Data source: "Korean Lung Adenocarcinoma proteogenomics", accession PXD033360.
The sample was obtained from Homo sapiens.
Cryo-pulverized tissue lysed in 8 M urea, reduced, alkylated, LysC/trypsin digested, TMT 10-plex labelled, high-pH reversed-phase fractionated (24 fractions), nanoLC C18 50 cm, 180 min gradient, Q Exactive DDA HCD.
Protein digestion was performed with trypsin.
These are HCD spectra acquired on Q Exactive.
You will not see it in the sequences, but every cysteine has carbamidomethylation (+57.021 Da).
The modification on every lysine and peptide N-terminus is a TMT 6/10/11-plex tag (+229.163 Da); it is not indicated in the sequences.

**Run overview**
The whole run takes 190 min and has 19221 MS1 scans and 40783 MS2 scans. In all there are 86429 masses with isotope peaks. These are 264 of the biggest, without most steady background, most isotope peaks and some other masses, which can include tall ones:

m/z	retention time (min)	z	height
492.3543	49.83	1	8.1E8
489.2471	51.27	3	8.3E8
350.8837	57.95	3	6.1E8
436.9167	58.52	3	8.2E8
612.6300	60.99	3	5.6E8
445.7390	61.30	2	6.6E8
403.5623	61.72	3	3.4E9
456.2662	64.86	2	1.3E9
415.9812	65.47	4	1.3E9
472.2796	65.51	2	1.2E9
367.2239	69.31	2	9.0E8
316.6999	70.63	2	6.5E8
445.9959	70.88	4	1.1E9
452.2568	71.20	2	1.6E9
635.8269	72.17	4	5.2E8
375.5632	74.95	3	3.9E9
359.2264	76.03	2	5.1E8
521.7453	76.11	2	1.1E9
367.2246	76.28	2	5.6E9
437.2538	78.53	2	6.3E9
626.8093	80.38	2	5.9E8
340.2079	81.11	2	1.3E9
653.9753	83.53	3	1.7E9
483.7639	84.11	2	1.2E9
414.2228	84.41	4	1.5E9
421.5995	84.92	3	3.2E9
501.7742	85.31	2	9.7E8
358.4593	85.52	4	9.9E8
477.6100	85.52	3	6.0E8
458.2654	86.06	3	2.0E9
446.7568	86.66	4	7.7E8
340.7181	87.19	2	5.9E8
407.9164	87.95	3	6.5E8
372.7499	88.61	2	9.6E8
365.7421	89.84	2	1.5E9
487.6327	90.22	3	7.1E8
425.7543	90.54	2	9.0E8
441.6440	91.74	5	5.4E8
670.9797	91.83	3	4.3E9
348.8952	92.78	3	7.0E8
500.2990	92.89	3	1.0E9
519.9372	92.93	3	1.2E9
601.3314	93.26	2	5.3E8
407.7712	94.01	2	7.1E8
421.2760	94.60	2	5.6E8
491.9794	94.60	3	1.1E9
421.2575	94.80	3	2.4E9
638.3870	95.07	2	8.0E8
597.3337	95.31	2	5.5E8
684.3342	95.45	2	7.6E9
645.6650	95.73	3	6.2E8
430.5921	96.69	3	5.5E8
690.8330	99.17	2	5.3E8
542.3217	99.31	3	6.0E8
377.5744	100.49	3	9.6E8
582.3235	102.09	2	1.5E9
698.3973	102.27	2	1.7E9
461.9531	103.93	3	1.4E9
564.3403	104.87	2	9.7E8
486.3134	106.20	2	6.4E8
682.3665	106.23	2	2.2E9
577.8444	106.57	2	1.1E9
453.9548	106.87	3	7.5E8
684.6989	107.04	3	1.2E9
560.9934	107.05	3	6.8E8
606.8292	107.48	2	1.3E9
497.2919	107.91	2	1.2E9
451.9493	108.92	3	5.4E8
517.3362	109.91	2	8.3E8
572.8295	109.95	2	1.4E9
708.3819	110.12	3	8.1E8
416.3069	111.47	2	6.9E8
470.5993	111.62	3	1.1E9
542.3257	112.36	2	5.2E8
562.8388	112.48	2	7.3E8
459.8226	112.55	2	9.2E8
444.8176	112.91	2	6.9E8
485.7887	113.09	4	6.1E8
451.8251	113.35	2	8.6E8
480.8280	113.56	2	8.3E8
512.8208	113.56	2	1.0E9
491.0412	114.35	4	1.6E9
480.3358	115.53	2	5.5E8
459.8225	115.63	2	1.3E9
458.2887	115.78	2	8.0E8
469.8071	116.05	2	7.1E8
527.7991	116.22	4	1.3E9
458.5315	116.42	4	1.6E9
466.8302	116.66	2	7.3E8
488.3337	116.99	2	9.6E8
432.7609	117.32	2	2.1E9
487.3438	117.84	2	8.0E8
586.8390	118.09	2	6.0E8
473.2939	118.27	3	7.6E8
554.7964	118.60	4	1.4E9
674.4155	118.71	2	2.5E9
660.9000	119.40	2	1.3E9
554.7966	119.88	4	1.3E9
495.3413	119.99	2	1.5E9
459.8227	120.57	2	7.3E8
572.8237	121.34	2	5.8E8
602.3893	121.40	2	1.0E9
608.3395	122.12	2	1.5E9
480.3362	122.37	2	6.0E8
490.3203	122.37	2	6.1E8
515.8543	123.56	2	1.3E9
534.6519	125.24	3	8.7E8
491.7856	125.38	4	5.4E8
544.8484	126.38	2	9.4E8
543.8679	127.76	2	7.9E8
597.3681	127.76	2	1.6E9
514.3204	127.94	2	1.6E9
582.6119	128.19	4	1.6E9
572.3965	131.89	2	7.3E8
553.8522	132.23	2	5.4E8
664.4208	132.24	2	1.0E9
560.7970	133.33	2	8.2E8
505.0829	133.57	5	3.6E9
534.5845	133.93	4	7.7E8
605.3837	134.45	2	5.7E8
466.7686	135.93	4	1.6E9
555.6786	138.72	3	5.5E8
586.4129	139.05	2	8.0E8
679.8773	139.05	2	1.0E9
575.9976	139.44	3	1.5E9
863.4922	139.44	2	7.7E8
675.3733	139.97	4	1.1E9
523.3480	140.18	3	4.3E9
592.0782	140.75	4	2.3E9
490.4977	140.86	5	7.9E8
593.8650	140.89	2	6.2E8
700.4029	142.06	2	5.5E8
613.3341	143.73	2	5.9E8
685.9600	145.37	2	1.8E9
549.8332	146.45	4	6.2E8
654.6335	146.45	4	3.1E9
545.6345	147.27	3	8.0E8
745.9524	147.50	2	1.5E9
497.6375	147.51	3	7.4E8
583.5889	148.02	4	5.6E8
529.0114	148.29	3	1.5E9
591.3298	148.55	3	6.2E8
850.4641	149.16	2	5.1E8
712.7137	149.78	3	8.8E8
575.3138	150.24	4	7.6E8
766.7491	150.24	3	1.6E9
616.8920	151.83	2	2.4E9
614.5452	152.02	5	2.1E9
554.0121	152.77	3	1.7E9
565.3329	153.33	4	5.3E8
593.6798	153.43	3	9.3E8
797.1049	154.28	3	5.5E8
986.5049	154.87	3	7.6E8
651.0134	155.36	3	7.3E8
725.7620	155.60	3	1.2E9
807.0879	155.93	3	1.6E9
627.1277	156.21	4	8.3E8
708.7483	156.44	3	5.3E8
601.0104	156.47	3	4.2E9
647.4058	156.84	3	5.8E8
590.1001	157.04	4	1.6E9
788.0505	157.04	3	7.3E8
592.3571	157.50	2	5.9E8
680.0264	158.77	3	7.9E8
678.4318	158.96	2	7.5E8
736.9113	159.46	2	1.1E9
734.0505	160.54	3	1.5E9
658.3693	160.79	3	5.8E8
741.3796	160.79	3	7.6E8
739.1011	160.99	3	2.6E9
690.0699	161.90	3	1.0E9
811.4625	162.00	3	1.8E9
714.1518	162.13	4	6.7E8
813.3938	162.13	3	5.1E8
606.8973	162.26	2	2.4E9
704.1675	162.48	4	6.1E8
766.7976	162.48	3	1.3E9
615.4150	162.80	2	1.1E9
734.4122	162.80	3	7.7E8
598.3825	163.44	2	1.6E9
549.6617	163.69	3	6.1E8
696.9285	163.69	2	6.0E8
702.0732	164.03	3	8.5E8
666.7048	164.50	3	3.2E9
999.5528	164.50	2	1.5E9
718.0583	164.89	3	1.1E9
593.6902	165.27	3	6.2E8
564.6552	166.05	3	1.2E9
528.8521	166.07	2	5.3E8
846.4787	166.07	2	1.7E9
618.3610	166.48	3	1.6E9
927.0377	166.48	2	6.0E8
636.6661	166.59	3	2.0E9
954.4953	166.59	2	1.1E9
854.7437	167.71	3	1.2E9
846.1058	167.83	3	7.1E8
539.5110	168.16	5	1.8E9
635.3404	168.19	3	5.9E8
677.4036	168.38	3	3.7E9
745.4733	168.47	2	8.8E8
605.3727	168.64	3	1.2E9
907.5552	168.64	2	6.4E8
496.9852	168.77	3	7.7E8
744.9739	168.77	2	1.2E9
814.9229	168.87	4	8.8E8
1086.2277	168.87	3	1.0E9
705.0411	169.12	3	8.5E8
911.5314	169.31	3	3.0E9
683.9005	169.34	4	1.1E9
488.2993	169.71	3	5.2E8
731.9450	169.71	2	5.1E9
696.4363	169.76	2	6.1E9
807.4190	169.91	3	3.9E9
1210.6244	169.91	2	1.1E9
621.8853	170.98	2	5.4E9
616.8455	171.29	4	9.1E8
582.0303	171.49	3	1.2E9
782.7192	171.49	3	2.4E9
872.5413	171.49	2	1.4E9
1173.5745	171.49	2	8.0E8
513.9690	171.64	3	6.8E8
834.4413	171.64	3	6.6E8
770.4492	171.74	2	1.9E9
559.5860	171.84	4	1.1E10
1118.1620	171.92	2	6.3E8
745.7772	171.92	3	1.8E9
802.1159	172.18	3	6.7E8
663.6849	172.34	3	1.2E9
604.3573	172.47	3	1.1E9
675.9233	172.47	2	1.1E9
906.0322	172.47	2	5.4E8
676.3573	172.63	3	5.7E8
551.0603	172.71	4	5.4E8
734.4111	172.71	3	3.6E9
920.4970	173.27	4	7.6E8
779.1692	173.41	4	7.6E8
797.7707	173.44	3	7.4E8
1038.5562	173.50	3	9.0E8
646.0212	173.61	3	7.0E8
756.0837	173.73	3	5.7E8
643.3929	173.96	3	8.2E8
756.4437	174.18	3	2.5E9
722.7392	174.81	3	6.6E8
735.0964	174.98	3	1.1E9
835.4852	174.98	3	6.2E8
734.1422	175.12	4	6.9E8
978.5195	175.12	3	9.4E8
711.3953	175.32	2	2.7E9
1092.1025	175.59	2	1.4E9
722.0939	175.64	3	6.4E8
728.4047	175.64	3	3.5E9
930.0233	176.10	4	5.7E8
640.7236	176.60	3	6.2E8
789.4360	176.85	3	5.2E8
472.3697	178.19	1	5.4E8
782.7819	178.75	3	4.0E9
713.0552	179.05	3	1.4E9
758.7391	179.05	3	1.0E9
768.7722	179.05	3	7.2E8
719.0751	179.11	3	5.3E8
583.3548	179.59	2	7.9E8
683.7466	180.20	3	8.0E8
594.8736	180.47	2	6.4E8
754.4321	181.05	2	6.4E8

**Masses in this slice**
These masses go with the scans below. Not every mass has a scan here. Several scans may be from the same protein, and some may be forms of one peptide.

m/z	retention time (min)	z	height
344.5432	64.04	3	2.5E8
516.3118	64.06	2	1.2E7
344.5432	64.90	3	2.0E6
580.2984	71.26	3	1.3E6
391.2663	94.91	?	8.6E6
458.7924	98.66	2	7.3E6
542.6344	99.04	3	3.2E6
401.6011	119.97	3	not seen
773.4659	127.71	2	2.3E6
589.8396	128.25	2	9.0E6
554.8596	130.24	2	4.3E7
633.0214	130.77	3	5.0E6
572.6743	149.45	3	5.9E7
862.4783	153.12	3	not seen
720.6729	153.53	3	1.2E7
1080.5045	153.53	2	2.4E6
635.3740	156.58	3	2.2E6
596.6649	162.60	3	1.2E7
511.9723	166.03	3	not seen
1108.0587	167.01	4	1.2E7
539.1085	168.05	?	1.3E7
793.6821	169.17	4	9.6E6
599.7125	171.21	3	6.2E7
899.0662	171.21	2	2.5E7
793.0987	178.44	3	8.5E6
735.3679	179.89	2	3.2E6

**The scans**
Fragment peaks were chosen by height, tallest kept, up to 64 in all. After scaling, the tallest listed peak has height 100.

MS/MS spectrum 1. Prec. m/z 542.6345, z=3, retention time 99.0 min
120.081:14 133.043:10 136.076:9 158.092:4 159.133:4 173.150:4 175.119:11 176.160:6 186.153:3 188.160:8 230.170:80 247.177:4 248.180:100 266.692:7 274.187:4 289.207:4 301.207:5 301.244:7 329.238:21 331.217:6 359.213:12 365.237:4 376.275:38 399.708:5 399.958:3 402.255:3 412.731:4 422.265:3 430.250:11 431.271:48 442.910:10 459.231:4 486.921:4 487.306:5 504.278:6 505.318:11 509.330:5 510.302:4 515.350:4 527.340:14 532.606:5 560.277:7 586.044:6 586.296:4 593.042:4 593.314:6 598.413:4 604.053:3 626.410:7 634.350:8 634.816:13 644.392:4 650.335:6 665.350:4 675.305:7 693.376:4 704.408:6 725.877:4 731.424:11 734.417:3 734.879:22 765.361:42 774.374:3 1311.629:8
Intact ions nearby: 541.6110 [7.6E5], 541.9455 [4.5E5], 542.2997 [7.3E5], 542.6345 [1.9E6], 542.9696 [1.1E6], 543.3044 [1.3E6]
Candidates:
1. EAYGDISERK [near certain]
From: Polypeptide N-acetylgalactosaminyltransferase 4 (GALNT4, Q8N4A0)
Annotated peaks: 376.28 (y1), 266.69 (y2++), 431.27 (y5++), 634.35 (y9++), 359.21 (b1), 430.25 (b2), 593.31 (b3), 650.34 (b4), 765.36 (b5), 515.35 (y2-NH3), 644.39 (y3-NH3), 731.42 (y4-NH3), 422.27 (y5-H2O++), 402.26 (a2), 136.08 (Imm-Y), 230.17 (cleaved tag)

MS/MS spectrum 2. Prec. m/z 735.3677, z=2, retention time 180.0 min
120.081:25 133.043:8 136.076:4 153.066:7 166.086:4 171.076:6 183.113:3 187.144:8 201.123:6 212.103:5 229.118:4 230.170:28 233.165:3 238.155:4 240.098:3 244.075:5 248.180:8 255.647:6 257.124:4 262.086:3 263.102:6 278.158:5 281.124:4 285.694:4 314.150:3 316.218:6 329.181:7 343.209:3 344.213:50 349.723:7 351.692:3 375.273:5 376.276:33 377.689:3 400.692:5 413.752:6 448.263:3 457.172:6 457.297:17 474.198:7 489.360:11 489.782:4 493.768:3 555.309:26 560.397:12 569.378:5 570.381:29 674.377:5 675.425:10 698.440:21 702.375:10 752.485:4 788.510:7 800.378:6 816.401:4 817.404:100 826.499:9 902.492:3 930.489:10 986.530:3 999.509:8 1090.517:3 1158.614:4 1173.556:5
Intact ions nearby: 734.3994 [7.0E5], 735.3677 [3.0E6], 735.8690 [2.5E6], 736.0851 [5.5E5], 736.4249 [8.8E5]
Candidates:
1. NPNFDICTLF [near certain]
From: Dysferlin (DYSF, O75923)
Annotated peaks: 166.09 (y1), 344.21 (b1), 555.31 (b3), 702.38 (b4), 817.40 (b5), 930.49 (b6), 1090.52 (b7), 800.38 (b5-NH3), 1173.56 (b8-H2O), 316.22 (a1), 902.49 (a6), 474.20 (PNFD internal), 120.08 (Imm-F), 133.04 (Imm-C(cam)), 230.17 (cleaved tag)

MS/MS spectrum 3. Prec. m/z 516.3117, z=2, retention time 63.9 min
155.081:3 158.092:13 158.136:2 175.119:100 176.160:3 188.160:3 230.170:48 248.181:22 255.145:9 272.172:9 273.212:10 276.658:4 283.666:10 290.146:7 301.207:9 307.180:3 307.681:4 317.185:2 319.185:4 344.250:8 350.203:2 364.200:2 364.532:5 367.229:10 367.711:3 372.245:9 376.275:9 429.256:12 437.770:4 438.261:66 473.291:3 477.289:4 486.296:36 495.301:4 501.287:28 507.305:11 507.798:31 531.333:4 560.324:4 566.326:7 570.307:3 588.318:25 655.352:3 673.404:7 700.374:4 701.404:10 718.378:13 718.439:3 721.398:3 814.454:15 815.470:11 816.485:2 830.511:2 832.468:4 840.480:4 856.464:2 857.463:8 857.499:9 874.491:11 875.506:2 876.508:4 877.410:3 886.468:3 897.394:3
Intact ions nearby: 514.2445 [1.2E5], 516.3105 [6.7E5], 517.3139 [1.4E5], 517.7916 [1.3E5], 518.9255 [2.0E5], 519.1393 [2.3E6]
Candidates:
1. AAESIRR [likely]
2. AAESLRR [long shot]
Leucine and isoleucine cannot be told apart here.
From: UDP-glucose 6-dehydrogenase (UGDH, O60701) (or a close relative)
Annotated peaks, taking the likeliest candidate: 175.12 (y1), 531.33 (y4), 301.21 (b1), 372.25 (b2), 501.29 (b3), 588.32 (b4), 701.40 (b5), 857.50 (b6), 429.26 (b6++), 158.09 (y1-NH3), 570.31 (b4-H2O), 840.48 (b6-NH3), 273.21 (a1), 344.25 (a2), 473.29 (a3), 560.32 (a4), 673.40 (a5), 507.31 (prec-H2O++), 507.80 (prec-NH3++), 230.17 (cleaved tag)

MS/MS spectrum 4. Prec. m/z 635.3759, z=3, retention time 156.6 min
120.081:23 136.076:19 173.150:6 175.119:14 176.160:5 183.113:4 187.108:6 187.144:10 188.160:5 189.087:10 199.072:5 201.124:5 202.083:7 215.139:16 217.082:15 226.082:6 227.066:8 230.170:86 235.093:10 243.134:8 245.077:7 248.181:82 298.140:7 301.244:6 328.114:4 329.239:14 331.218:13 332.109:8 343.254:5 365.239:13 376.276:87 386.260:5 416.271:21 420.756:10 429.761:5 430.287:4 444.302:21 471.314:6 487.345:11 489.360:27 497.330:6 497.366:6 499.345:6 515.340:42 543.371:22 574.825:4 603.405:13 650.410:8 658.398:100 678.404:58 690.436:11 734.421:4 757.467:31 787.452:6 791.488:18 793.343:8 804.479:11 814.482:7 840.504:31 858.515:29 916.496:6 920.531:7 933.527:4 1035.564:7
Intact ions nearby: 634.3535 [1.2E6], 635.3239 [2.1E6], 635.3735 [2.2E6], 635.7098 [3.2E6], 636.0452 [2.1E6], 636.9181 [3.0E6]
Candidates:
1. TLVDVTLENSNIK [near certain]
From: Myocardial zonula adherens protein (MYZAP, P0CAP1)
Annotated peaks: 376.28 (y1), 489.36 (y2), 603.41 (y3), 690.44 (y4), 804.48 (y5), 933.53 (y6), 787.45 (y12++), 331.22 (b1), 444.30 (b2), 543.37 (b3), 658.40 (b4), 757.47 (b5), 858.52 (b6), 916.50 (y6-NH3), 840.50 (b6-H2O), 230.17 (cleaved tag)

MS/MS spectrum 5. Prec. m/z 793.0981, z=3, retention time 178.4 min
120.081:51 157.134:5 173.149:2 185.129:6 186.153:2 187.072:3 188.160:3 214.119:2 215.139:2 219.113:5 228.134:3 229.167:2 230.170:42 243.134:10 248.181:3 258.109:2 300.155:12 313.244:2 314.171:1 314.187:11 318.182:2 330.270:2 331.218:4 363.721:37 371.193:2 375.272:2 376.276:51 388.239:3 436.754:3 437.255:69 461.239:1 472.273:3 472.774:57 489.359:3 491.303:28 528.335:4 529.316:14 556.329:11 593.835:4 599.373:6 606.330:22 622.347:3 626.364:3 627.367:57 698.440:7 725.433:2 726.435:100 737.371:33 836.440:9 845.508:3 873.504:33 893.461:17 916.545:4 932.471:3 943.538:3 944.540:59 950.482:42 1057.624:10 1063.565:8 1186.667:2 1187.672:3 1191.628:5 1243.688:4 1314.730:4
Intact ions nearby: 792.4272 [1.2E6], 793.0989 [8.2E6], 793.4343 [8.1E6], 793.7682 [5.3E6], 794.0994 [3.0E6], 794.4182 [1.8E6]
Candidates:
1. TGPAAVFALEGALGGVMDDK [near certain]
From: Dysferlin (DYSF, O75923)
Annotated peaks: 376.28 (y1), 491.30 (y2), 606.33 (y3), 737.37 (y4), 836.44 (y5), 893.46 (y6), 950.48 (y7), 1063.57 (y8), 1191.63 (y10), 331.22 (b1), 388.24 (b2), 556.33 (b4), 627.37 (b5), 726.44 (b6), 873.50 (b7), 944.54 (b8), 1057.62 (b9), 1186.67 (b10), 1243.69 (b11), 1314.73 (b12), 932.47 (y7-H2O), 528.34 (a4), 599.37 (a5), 698.44 (a6), 845.51 (a7), 916.55 (a8), 157.13 (AL-CO internal), 185.13 (AL internal), 187.07 (EG internal), 214.12 (GGV internal), 215.14 (LE-CO internal), 219.11 (FA internal), 228.13 (LGG internal), 243.13 (LE internal), 258.11 (EGA internal), 300.16 (LEG internal), 314.17 (ALE internal), 318.18 (AVF internal), 371.19 (ALEG internal), 461.24 (FALE internal), 120.08 (Imm-F), 230.17 (cleaved tag), 1187.67 (b10 M+1)

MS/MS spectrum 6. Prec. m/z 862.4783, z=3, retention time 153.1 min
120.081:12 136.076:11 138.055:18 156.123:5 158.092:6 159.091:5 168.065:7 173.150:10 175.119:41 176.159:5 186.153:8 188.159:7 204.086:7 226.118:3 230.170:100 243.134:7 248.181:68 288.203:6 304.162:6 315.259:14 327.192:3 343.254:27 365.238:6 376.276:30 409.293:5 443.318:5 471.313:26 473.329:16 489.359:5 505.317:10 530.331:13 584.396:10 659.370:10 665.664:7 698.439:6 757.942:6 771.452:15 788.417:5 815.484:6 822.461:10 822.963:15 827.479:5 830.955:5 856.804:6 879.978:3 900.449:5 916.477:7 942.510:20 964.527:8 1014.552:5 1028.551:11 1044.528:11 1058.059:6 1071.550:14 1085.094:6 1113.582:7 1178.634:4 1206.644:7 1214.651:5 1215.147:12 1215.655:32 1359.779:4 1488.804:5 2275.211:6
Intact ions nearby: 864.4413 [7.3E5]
Candidates:
1. LQLNEDELKQQEELIER [near certain]
From: Polypeptide N-acetylgalactosaminyltransferase 4 (GALNT4, Q8N4A0)
Annotated peaks: 175.12 (y1), 304.16 (y2), 530.33 (y4), 659.37 (y5), 788.42 (y6), 916.48 (y7), 1044.53 (y8), 757.94 (y10++), 822.46 (y11++), 879.98 (y12++), 1058.06 (y15++), 343.25 (b1), 471.31 (b2), 584.40 (b3), 698.44 (b4), 827.48 (b5), 942.51 (b6), 1071.55 (b7), 771.45 (b9++), 1028.55 (b13++), 1085.09 (b14++), 158.09 (y1-NH3), 1113.58 (y16-NH3++), 315.26 (a1), 443.32 (a2), 856.80 (prec-NH3+++), 230.17 (cleaved tag), 822.96 (y11++ M+1)

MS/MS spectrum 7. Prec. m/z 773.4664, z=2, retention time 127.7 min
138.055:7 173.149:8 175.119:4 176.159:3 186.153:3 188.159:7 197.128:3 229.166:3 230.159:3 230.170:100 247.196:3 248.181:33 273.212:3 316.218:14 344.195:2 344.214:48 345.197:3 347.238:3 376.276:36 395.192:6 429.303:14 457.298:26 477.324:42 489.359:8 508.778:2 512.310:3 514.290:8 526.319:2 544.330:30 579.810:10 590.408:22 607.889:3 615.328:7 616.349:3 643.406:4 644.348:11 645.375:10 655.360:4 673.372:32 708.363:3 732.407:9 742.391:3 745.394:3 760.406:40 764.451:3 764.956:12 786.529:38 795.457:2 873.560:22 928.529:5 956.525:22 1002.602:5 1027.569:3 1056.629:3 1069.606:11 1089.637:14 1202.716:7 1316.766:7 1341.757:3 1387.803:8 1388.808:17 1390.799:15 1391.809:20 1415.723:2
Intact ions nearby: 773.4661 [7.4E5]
Candidates:
1. NLSESPVITK [near certain]
From: Nucleosome-remodeling factor subunit BPTF (BPTF, Q12830)
Annotated peaks: 376.28 (y1), 477.32 (y2), 590.41 (y3), 786.53 (y5), 873.56 (y6), 1002.60 (y7), 1089.64 (y8), 1202.72 (y9), 344.21 (b1), 457.30 (b2), 544.33 (b3), 673.37 (b4), 760.41 (b5), 956.53 (b7), 1069.61 (b8), 526.32 (b3-H2O), 655.36 (b4-H2O), 742.39 (b5-H2O), 316.22 (a1), 429.30 (a2), 645.38 (a4), 732.41 (a5), 928.53 (a7), 764.96 (prec-NH3++), 197.13 (PV internal), 230.17 (cleaved tag)

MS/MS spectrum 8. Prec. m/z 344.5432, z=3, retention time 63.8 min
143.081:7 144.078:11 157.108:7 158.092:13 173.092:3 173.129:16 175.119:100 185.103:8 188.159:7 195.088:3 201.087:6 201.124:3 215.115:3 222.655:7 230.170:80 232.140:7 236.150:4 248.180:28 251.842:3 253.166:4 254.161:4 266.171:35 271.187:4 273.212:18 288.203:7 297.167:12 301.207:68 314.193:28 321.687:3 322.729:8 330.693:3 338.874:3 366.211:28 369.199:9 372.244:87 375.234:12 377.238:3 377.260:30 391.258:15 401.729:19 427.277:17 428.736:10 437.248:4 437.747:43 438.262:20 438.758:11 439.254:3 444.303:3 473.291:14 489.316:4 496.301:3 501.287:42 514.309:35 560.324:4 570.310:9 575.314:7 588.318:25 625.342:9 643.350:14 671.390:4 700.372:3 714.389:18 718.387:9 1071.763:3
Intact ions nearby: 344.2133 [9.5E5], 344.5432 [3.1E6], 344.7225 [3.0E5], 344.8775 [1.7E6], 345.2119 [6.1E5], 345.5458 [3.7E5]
Candidates:
1. AAESIRR [very likely]
2. AAESLRR [long shot]
Leucine and isoleucine cannot be told apart here.
From: UDP-glucose 6-dehydrogenase (UGDH, O60701) (or a close relative)
Annotated peaks, taking the likeliest candidate: 175.12 (y1), 444.30 (y3), 222.66 (y3++), 266.17 (y4++), 330.69 (y5++), 366.21 (y6++), 301.21 (b1), 372.24 (b2), 501.29 (b3), 588.32 (b4), 157.11 (y1-H2O), 158.09 (y1-NH3), 314.19 (y2-NH3), 427.28 (y3-NH3), 514.31 (y4-NH3), 643.35 (y5-NH3), 321.69 (y5-H2O++), 714.39 (y6-NH3), 570.31 (b4-H2O), 273.21 (a1), 473.29 (a3), 560.32 (a4), 173.09 (AE-CO internal), 173.13 (SI-CO internal), 201.09 (AE internal), 201.12 (SI internal), 230.17 (cleaved tag)

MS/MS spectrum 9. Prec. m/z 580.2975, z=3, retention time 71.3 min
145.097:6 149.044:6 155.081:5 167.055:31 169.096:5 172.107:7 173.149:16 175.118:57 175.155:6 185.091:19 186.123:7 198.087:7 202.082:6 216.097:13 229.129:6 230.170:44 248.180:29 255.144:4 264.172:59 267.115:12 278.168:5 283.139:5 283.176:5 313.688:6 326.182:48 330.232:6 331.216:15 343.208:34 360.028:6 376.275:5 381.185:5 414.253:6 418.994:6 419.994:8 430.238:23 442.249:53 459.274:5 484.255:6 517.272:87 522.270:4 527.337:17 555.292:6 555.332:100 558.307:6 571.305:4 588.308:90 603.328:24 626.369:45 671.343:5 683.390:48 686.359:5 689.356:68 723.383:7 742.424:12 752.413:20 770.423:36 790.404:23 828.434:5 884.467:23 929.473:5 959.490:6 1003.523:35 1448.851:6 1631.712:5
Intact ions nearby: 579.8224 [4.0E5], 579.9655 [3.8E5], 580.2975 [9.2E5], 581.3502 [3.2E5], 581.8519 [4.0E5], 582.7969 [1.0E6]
Candidates:
1. M(+15.99)ELAGSNTTASSPAR via the M+1 peak [very likely]
From: Bromodomain adjacent to zinc finger domain protein 2A (BAZ2A, Q9UIF9)
Annotated peaks: 175.12 (y1), 343.21 (y3), 172.11 (y3++), 430.24 (y4), 517.27 (y5), 588.31 (y6), 689.36 (y7), 790.40 (y8), 229.13 (y2-NH3), 326.18 (y3-NH3), 671.34 (y7-H2O), 442.25 (b2-CH4SO), 555.33 (b3-CH4SO), 626.37 (b4-CH4SO), 683.39 (b5-CH4SO), 770.42 (b6-CH4SO), 884.47 (b7-CH4SO), 198.09 (AGS-H2O internal), 216.10 (AGS internal), 230.17 (cleaved tag)

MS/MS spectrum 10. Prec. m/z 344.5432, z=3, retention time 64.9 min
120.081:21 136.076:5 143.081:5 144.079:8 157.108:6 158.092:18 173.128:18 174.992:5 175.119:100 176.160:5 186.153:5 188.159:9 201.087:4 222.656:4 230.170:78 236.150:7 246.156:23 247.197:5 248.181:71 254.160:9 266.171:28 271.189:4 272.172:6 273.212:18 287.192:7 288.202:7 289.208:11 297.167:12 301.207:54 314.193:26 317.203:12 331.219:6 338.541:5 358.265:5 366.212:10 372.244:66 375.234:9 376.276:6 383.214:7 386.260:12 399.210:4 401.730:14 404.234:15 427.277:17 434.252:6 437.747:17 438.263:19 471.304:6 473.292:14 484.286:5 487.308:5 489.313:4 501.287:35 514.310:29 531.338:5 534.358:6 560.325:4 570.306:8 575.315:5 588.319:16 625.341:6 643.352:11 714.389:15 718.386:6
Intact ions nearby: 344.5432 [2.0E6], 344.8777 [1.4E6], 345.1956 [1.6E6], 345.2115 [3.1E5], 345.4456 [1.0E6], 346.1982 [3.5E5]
Same precursor as scan 8. The peaks in common include scan 8's b1, b2, b3, b4, y1, y3++, y4++ and y6++.
Candidates:
1. AAESIRR [very likely]
2. AAESLRR [long shot]
Leucine and isoleucine cannot be told apart here.
From: UDP-glucose 6-dehydrogenase (UGDH, O60701) (or a close relative)
Annotated peaks, taking the likeliest candidate: 175.12 (y1), 331.22 (y2), 222.66 (y3++), 531.34 (y4), 266.17 (y4++), 366.21 (y6++), 301.21 (b1), 372.24 (b2), 501.29 (b3), 588.32 (b4), 157.11 (y1-H2O), 158.09 (y1-NH3), 314.19 (y2-NH3), 427.28 (y3-NH3), 514.31 (y4-NH3), 643.35 (y5-NH3), 714.39 (y6-NH3), 570.31 (b4-H2O), 273.21 (a1), 473.29 (a3), 560.33 (a4), 338.54 (prec-H2O+++), 201.09 (AE internal), 230.17 (cleaved tag)

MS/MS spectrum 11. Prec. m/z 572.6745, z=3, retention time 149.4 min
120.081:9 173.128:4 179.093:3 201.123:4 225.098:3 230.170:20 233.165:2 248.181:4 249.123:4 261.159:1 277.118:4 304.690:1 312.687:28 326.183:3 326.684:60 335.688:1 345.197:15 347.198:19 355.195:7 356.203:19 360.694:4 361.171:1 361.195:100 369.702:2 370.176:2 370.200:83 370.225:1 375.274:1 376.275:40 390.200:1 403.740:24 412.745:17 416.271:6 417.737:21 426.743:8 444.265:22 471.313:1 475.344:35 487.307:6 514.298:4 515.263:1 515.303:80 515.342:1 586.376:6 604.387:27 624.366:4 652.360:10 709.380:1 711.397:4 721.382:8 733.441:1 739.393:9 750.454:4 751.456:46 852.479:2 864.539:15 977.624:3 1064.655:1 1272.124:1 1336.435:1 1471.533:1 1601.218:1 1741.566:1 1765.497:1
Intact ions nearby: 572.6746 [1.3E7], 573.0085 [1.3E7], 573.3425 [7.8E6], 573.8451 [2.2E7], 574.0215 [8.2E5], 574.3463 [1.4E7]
Candidates:
1. DVAHSIIFEVK [near certain]
From: Ubiquitin-like modifier-activating enzyme ATG7 (ATG7, O95352)
Annotated peaks: 376.28 (y1), 475.34 (y2), 604.39 (y3), 751.46 (y4), 864.54 (y5), 977.62 (y6), 1064.66 (y7), 345.20 (b1), 444.27 (b2), 515.30 (b3), 652.36 (b4), 326.68 (b4++), 739.39 (b5), 370.20 (b5++), 852.48 (b6), 426.74 (b6++), 586.38 (y3-H2O), 733.44 (y4-H2O), 721.38 (b5-H2O), 361.20 (b5-H2O++), 417.74 (b6-H2O++), 416.27 (a2), 487.31 (a3), 624.37 (a4), 711.40 (a5), 173.13 (SI-CO internal), 201.12 (SI internal), 225.10 (HS internal), 233.17 (IF-CO internal), 249.12 (FE-CO internal), 261.16 (IF internal), 277.12 (FE internal), 390.20 (IFE internal), 120.08 (Imm-F), 230.17 (cleaved tag)

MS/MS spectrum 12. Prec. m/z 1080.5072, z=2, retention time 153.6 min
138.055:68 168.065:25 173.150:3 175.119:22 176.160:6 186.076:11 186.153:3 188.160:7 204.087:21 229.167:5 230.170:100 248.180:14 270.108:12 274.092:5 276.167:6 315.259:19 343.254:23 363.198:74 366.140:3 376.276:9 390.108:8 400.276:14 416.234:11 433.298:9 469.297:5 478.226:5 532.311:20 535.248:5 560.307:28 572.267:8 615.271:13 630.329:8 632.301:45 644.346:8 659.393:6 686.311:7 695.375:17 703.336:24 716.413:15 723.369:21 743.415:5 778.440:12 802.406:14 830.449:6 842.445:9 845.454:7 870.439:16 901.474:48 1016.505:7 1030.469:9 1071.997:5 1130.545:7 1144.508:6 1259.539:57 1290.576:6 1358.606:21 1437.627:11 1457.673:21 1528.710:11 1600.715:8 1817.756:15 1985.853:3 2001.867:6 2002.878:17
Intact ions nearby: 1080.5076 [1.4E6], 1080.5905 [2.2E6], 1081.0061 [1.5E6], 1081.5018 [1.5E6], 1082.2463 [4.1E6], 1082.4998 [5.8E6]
Candidates:
1. LGCYFCNDVVAPGDSTR [near certain]
From: Ubiquitin-like modifier-activating enzyme ATG7 (ATG7, O95352)
Annotated peaks: 175.12 (y1), 276.17 (y2), 363.20 (y3), 478.23 (y4), 535.25 (y5), 632.30 (y6), 703.34 (y7), 802.41 (y8), 901.47 (y9), 1016.51 (y10), 1130.55 (y11), 1290.58 (y12), 1600.72 (y14), 1817.76 (y16), 343.25 (b1), 400.28 (b2), 560.31 (b3), 723.37 (b4), 870.44 (b5), 1030.47 (b6), 1144.51 (b7), 1259.54 (b8), 1358.61 (b9), 1457.67 (b10), 1528.71 (b11), 615.27 (y6-NH3), 686.31 (y7-NH3), 315.26 (a1), 532.31 (a3), 695.38 (a4), 842.45 (a5), 1072.00 (prec-NH3++), 270.11 (PGD internal), 390.11 (CND internal), 230.17 (cleaved tag)

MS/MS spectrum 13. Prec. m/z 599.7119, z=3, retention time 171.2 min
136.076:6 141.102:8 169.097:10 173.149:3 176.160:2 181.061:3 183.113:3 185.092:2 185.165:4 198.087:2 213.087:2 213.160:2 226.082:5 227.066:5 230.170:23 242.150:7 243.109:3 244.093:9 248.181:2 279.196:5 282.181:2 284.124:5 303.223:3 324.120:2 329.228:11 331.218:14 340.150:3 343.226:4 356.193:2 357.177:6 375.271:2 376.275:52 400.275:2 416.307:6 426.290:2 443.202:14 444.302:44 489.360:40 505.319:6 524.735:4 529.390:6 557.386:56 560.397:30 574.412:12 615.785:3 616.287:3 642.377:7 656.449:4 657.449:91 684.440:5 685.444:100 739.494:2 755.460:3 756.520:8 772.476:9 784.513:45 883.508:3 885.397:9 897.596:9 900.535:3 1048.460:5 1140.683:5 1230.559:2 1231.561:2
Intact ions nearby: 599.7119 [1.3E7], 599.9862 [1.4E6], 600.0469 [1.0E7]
Candidates:
1. TLLQVLQDPALK [near certain]
From: Protein THEMIS2 (THEMIS2, Q5TEJ8)
Annotated peaks: 376.28 (y1), 489.36 (y2), 560.40 (y3), 657.45 (y4), 329.23 (y4++), 772.48 (y5), 900.54 (y6), 331.22 (b1), 444.30 (b2), 557.39 (b3), 685.44 (b4), 784.51 (b5), 897.60 (b6), 1140.68 (b8), 883.51 (y6-NH3), 426.29 (b2-H2O), 303.22 (a1), 416.31 (a2), 529.39 (a3), 756.52 (a5), 141.10 (PA-CO internal), 169.10 (PA internal), 185.09 (DP-CO internal), 185.17 (VL-CO internal), 213.09 (DP internal), 213.16 (VL internal), 242.15 (LQ internal), 244.09 (QD internal), 282.18 (PAL internal), 284.12 (DPA internal), 357.18 (LQD internal), 230.17 (cleaved tag)

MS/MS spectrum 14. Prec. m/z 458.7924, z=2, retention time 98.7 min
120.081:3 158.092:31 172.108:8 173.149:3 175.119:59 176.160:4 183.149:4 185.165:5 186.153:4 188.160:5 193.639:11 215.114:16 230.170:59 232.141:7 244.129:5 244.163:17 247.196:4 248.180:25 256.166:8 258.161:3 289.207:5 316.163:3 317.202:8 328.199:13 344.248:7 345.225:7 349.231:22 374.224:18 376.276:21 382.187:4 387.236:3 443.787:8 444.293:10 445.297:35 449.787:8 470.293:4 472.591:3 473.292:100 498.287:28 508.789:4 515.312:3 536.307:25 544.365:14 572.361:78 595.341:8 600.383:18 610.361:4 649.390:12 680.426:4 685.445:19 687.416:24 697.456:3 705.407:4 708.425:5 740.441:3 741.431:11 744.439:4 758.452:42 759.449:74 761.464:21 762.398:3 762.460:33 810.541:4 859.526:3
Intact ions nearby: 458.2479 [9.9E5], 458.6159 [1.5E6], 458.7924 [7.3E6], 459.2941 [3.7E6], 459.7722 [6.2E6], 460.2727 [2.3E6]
Candidates:
1. SGVVLGR [near certain]
From: Epimerase family protein SDR39U1 (SDR39U1, Q9NRG7)
Annotated peaks: 175.12 (y1), 232.14 (y2), 345.23 (y3), 444.29 (y4), 600.38 (y6), 317.20 (b1), 374.22 (b2), 473.29 (b3), 572.36 (b4), 685.45 (b5), 158.09 (y1-NH3), 215.11 (y2-NH3), 328.20 (y3-NH3), 289.21 (a1), 445.30 (a3), 544.37 (a4), 449.79 (prec-H2O++), 256.17 (GVV internal), 230.17 (cleaved tag)

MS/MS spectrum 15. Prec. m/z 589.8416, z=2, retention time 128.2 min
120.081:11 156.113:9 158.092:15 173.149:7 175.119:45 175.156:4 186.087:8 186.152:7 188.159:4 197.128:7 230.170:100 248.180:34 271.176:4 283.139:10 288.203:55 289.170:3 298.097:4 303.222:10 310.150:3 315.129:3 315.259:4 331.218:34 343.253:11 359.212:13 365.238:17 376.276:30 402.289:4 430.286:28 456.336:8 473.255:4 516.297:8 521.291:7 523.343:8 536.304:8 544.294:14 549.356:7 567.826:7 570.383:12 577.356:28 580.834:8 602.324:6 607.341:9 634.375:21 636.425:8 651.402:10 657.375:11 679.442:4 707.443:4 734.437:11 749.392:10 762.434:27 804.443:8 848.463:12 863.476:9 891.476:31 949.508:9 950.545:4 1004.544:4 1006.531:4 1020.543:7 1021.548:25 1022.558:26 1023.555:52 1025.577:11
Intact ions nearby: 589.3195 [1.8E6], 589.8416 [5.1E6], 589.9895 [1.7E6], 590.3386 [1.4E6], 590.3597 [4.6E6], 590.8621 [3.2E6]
Candidates:
1. TVFGQELR [near certain]
From: Protein Wnt-7b (WNT7B, P56706)
Annotated peaks: 175.12 (y1), 288.20 (y2), 602.32 (y5), 749.39 (y6), 848.46 (y7), 331.22 (b1), 430.29 (b2), 577.36 (b3), 634.38 (b4), 762.43 (b5), 891.48 (b6), 158.09 (y1-NH3), 271.18 (y2-NH3), 303.22 (a1), 402.29 (a2), 549.36 (a3), 734.44 (a5), 863.48 (a6), 580.83 (prec-H2O++), 315.13 (GQE internal), 120.08 (Imm-F), 230.17 (cleaved tag)

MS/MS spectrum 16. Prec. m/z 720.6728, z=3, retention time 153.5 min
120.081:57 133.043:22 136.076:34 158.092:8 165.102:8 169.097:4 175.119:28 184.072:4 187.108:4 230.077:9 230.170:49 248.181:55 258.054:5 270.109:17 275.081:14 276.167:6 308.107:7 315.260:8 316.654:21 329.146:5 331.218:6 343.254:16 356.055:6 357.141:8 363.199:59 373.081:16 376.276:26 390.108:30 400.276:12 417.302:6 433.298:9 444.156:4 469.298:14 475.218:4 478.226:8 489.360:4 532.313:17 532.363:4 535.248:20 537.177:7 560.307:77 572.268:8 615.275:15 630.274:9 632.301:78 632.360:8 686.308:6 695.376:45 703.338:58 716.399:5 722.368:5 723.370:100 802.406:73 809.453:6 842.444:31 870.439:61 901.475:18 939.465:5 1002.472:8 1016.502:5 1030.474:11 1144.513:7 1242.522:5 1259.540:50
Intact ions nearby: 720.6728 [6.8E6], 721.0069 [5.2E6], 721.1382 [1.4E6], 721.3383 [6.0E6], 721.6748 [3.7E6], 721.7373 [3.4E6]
Same neutral mass as scan 12, at another charge and at about the same time. Shared peaks include scan 12's y3, y4, y5, y6, y7, y8, y9 and y10.
Candidates:
1. LGCYFCNDVVAPGDSTR [near certain]
From: Ubiquitin-like modifier-activating enzyme ATG7 (ATG7, O95352)
Annotated peaks: 175.12 (y1), 276.17 (y2), 363.20 (y3), 478.23 (y4), 535.25 (y5), 632.30 (y6), 316.65 (y6++), 703.34 (y7), 802.41 (y8), 901.48 (y9), 1016.50 (y10), 343.25 (b1), 400.28 (b2), 560.31 (b3), 723.37 (b4), 870.44 (b5), 1030.47 (b6), 1144.51 (b7), 1259.54 (b8), 158.09 (y1-NH3), 615.28 (y6-NH3), 686.31 (y7-NH3), 1242.52 (b8-NH3), 315.26 (a1), 532.31 (a3), 695.38 (a4), 842.44 (a5), 1002.47 (a6), 169.10 (AP internal), 230.08 (ND internal), 270.11 (PGD internal), 275.08 (CN internal), 308.11 (FC internal), 329.15 (NDV internal), 357.14 (PGDS internal), 390.11 (CND internal), 537.18 (FCND internal), 120.08 (Imm-F), 133.04 (Imm-C(cam)), 136.08 (Imm-Y), 230.17 (cleaved tag)

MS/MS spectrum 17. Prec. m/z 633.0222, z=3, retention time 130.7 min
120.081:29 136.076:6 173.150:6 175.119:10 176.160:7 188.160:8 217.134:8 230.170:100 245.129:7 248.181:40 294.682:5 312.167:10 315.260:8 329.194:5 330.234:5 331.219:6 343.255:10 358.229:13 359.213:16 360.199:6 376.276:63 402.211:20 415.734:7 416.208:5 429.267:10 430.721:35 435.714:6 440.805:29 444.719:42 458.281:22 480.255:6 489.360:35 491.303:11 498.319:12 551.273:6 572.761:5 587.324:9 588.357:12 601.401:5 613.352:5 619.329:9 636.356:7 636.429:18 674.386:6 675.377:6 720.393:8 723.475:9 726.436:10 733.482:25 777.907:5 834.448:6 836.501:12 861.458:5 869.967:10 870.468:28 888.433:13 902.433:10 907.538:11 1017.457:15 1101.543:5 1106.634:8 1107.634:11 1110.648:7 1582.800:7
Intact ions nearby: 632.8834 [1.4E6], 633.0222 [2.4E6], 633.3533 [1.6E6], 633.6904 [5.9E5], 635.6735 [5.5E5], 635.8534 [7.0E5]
Candidates:
1. LDEAEDDFKK [near certain]
From: DnaJ homolog subfamily C member 3 (DNAJC3, Q13217)
Annotated peaks: 376.28 (y1), 440.81 (y3++), 498.32 (y4++), 1110.65 (y5), 720.39 (y8++), 777.91 (y9++), 343.26 (b1), 458.28 (b2), 587.32 (b3), 902.43 (b6), 1017.46 (b7), 315.26 (a1), 120.08 (Imm-F), 230.17 (cleaved tag)

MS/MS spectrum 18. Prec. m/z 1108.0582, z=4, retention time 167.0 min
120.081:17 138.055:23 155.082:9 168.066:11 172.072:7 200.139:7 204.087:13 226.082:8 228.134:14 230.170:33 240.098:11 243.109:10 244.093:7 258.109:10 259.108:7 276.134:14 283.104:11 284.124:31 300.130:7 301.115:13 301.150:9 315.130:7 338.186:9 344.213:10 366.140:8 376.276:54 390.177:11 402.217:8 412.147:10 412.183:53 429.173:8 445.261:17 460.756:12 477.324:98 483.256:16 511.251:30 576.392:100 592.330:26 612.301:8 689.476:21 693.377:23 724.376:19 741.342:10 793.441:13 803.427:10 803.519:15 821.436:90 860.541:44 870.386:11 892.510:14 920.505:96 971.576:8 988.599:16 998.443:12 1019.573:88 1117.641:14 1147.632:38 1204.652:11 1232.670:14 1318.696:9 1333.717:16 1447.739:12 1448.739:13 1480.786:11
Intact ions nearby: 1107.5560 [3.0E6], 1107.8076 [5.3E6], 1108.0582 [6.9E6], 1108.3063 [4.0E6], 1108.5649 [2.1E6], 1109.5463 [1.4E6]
Candidates:
1. NTFTQVVQGNEFQNIPGEQVTEEQFTDEQGNIVTK via the M+2 peak [very likely]
From: Ankyrin-1 (ANK1, P16157)
Annotated peaks: 376.28 (y1), 477.32 (y2), 576.39 (y3), 689.48 (y4), 803.52 (y5), 860.54 (y6), 988.60 (y7), 1117.64 (y8), 1232.67 (y9), 1333.72 (y10), 1480.79 (y11), 344.21 (b1), 445.26 (b2), 592.33 (b3), 693.38 (b4), 821.44 (b5), 920.51 (b6), 1019.57 (b7), 1147.63 (b8), 1204.65 (b9), 1318.70 (b10), 1447.74 (b11), 971.58 (y7-NH3), 803.43 (b5-H2O), 793.44 (a5), 892.51 (a6), 155.08 (PG internal), 172.07 (GN internal), 200.14 (QV-CO internal), 226.08 (NE-H2O internal), 228.13 (QV internal), 240.10 (EQ-H2O internal), 243.11 (QN internal), 244.09 (NE internal), 258.11 (EQ internal), 276.13 (FQ internal), 283.10 (GNE-H2O internal), 284.12 (PGE internal), 300.13 (QGN internal), 301.12 (GNE internal), 315.13 (GEQ internal), 390.18 (FQN internal), 412.18 (PGEQ internal), 429.17 (QGNE internal), 511.25 (PGEQV internal), 612.30 (PGEQVT internal), 120.08 (Imm-F), 230.17 (cleaved tag), 1448.74 (b11 M+1)

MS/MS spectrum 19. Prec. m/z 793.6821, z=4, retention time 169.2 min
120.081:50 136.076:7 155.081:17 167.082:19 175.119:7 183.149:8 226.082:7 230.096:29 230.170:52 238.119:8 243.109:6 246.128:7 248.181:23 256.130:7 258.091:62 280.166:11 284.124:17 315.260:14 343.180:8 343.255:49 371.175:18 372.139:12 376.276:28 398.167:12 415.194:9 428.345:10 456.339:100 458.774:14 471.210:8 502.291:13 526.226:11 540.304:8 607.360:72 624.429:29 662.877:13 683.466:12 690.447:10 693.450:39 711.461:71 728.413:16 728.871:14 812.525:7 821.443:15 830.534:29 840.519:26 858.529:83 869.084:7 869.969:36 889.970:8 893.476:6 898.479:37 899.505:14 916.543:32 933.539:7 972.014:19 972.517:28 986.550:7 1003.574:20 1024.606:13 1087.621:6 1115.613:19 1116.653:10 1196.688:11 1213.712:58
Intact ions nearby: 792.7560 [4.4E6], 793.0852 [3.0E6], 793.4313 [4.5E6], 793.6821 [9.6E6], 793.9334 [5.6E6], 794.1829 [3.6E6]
Candidates:
1. LLPASFPCIFGPGENQPLSPEASRK via the M+1 peak [near certain]
From: 5-oxoprolinase (OPLAH, O14841)
Annotated peaks: 376.28 (y1), 690.45 (y4), 916.54 (y6), 458.77 (y6++), 1003.57 (y7), 502.29 (y7++), 1116.65 (y8), 1213.71 (y9), 607.36 (y9++), 728.41 (y11++), 821.44 (y13++), 869.97 (y14++), 898.48 (y15++), 972.01 (y16++), 343.26 (b1), 456.34 (b2), 624.43 (b4), 711.46 (b5), 858.53 (b6), 1115.61 (b8), 986.55 (y7-NH3), 1196.69 (y9-NH3), 662.88 (y10-NH3++), 889.97 (y15-NH3++), 693.45 (b5-H2O), 840.52 (b6-H2O), 315.26 (a1), 428.35 (a2), 683.47 (a5), 830.53 (a6), 1087.62 (a8), 155.08 (GP internal), 230.10 (PC-CO internal), 238.12 (PAS-H2O internal), 243.11 (NQ internal), 256.13 (PAS internal), 258.09 (PC internal), 284.12 (PGE internal), 371.18 (PCI internal), 398.17 (PGEN internal), 526.23 (PGENQ internal), 120.08 (Imm-F), 230.17 (cleaved tag), 972.52 (y16++ M+1)

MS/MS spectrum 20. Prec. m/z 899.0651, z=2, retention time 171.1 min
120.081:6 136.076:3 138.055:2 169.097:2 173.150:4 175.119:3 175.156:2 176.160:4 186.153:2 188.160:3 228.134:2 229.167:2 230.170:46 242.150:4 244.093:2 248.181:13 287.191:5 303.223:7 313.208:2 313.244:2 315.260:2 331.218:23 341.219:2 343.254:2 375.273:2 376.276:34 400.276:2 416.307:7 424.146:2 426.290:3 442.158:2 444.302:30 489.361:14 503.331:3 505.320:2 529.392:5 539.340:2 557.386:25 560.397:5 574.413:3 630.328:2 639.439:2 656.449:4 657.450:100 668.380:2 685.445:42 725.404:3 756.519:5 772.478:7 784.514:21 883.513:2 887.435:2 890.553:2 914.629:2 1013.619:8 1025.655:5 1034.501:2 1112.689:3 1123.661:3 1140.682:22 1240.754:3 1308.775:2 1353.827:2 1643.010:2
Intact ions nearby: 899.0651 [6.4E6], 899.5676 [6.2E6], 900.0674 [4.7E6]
Same neutral mass as scan 13, at another charge and at about the same time. The peaks in common include scan 13's b4, b5, b8, y1, y2, y3, y4 and y5.
Candidates:
1. TLLQVLQDPALK [near certain]
From: Protein THEMIS2 (THEMIS2, Q5TEJ8)
Annotated peaks: 376.28 (y1), 489.36 (y2), 560.40 (y3), 657.45 (y4), 772.48 (y5), 1013.62 (y7), 1112.69 (y8), 1240.75 (y9), 1353.83 (y10), 331.22 (b1), 444.30 (b2), 557.39 (b3), 685.45 (b4), 784.51 (b5), 1025.66 (b7), 1140.68 (b8), 1308.78 (b10), 639.44 (y4-H2O), 883.51 (y6-NH3), 426.29 (b2-H2O), 1123.66 (b8-NH3), 303.22 (a1), 416.31 (a2), 529.39 (a3), 756.52 (a5), 890.55 (prec-NH3++), 169.10 (PA internal), 228.13 (QV internal), 242.15 (LQ internal), 244.09 (QD internal), 341.22 (LQV internal), 230.17 (cleaved tag)

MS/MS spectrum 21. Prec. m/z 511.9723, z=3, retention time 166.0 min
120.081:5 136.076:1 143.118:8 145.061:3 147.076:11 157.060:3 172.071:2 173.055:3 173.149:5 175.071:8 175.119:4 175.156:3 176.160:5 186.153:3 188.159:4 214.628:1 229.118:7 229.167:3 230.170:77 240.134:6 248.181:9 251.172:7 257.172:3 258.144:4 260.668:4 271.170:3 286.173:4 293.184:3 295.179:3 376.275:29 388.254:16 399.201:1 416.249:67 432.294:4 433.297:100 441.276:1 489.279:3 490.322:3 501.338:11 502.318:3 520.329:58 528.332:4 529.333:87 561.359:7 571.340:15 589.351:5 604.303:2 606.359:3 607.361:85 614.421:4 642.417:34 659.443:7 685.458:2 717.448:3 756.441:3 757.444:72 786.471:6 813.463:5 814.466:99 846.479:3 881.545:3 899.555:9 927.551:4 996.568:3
Candidates:
1. WLLDGISSGK [near certain]
From: Palmdelphin (PALMD, Q9NP74)
Annotated peaks: 376.28 (y1), 433.30 (y2), 520.33 (y3), 260.67 (y3++), 607.36 (y4), 416.25 (b1), 529.33 (b2), 642.42 (b3), 757.44 (b4), 814.47 (b5), 927.55 (b6), 502.32 (y3-H2O), 589.35 (y4-H2O), 295.18 (y4-H2O++), 996.57 (b7-H2O), 388.25 (a1), 501.34 (a2), 614.42 (a3), 786.47 (a5), 899.56 (a6), 145.06 (SG internal), 147.08 (SS-CO internal), 157.06 (SS-H2O internal), 173.06 (DG internal), 175.07 (SS internal), 229.12 (LD internal), 240.13 (GIS-H2O internal), 258.14 (GIS internal), 230.17 (cleaved tag)

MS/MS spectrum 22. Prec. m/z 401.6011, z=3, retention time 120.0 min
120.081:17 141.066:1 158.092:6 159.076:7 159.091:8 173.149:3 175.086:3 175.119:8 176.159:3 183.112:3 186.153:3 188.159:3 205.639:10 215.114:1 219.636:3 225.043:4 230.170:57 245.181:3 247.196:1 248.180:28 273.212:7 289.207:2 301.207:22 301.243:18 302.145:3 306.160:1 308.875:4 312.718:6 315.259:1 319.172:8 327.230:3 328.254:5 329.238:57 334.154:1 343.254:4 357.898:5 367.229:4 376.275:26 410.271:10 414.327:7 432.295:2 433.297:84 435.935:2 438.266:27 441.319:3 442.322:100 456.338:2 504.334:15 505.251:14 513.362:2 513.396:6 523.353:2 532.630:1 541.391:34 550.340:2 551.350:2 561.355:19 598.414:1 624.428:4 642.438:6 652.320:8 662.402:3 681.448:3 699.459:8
Candidates:
1. VLVTGAGK [near certain]
From: L-xylulose reductase (DCXR, Q7Z4W1)
Annotated peaks: 376.28 (y1), 433.30 (y2), 504.33 (y3), 561.36 (y4), 662.40 (y5), 329.24 (b1), 442.32 (b2), 541.39 (b3), 642.44 (b4), 699.46 (b5), 624.43 (b4-H2O), 681.45 (b5-H2O), 301.24 (a1), 414.33 (a2), 513.40 (a3), 141.07 (TG-H2O internal), 159.08 (TG internal), 230.17 (cleaved tag)

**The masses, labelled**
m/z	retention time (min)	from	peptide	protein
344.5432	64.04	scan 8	AAESIRR	UGDH (or a close relative)
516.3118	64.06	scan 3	AAESIRR (I or L uncertain)	UGDH (or a close relative)
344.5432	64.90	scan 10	AAESIRR	UGDH (or a close relative)
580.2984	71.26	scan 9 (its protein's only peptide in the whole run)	M(+15.99)ELAGSNTTASSPAR via the M+1 peak	BAZ2A (rests on one peptide)
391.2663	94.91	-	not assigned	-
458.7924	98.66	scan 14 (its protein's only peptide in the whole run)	SGVVLGR	SDR39U1 (rests on one peptide)
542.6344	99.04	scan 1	EAYGDISERK	GALNT4
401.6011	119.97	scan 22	VLVTGAGK	DCXR
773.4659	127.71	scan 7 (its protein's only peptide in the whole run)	NLSESPVITK	BPTF (rests on one peptide)
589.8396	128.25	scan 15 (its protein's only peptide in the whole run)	TVFGQELR	WNT7B (rests on one peptide)
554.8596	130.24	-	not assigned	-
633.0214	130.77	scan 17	LDEAEDDFKK	DNAJC3
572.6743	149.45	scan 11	DVAHSIIFEVK	ATG7
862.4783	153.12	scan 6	LQLNEDELKQQEELIER	GALNT4
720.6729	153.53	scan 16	LGCYFCNDVVAPGDSTR	ATG7
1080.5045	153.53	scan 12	LGCYFCNDVVAPGDSTR	ATG7
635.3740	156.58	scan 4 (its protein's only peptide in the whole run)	TLVDVTLENSNIK	MYZAP (rests on one peptide)
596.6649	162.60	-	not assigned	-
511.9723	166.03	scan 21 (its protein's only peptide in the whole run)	WLLDGISSGK	PALMD (rests on one peptide)
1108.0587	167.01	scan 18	NTFTQVVQGNEFQNIPGEQVTEEQFTDEQGNIVTK via the M+2 peak	ANK1
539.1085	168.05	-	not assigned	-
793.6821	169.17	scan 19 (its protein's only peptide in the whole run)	LLPASFPCIFGPGENQPLSPEASRK via the M+1 peak	OPLAH (rests on one peptide)
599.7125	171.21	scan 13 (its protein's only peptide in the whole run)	TLLQVLQDPALK	THEMIS2 (rests on one peptide)
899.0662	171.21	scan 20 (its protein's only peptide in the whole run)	TLLQVLQDPALK	THEMIS2 (rests on one peptide)
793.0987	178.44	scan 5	TGPAAVFALEGALGGVMDDK	DYSF
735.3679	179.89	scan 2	NPNFDICTLF	DYSF

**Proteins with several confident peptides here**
- Scans 1 and 6: 2 peptides of Polypeptide N-acetylgalactosaminyltransferase 4 (GALNT4, Q8N4A0). These scans cover residues 83-99 and 404-413 of its 578 residues.
- Scans 2 and 5: 2 peptides of Dysferlin (DYSF, O75923). These scans cover residues 1104-1123 and 1377-1386 of its 2080 residues.
- Scans 11, 12 and 16: 2 peptides of Ubiquitin-like modifier-activating enzyme ATG7 (ATG7, O95352). These scans cover residues 278-288 and 548-564 of its 703 residues.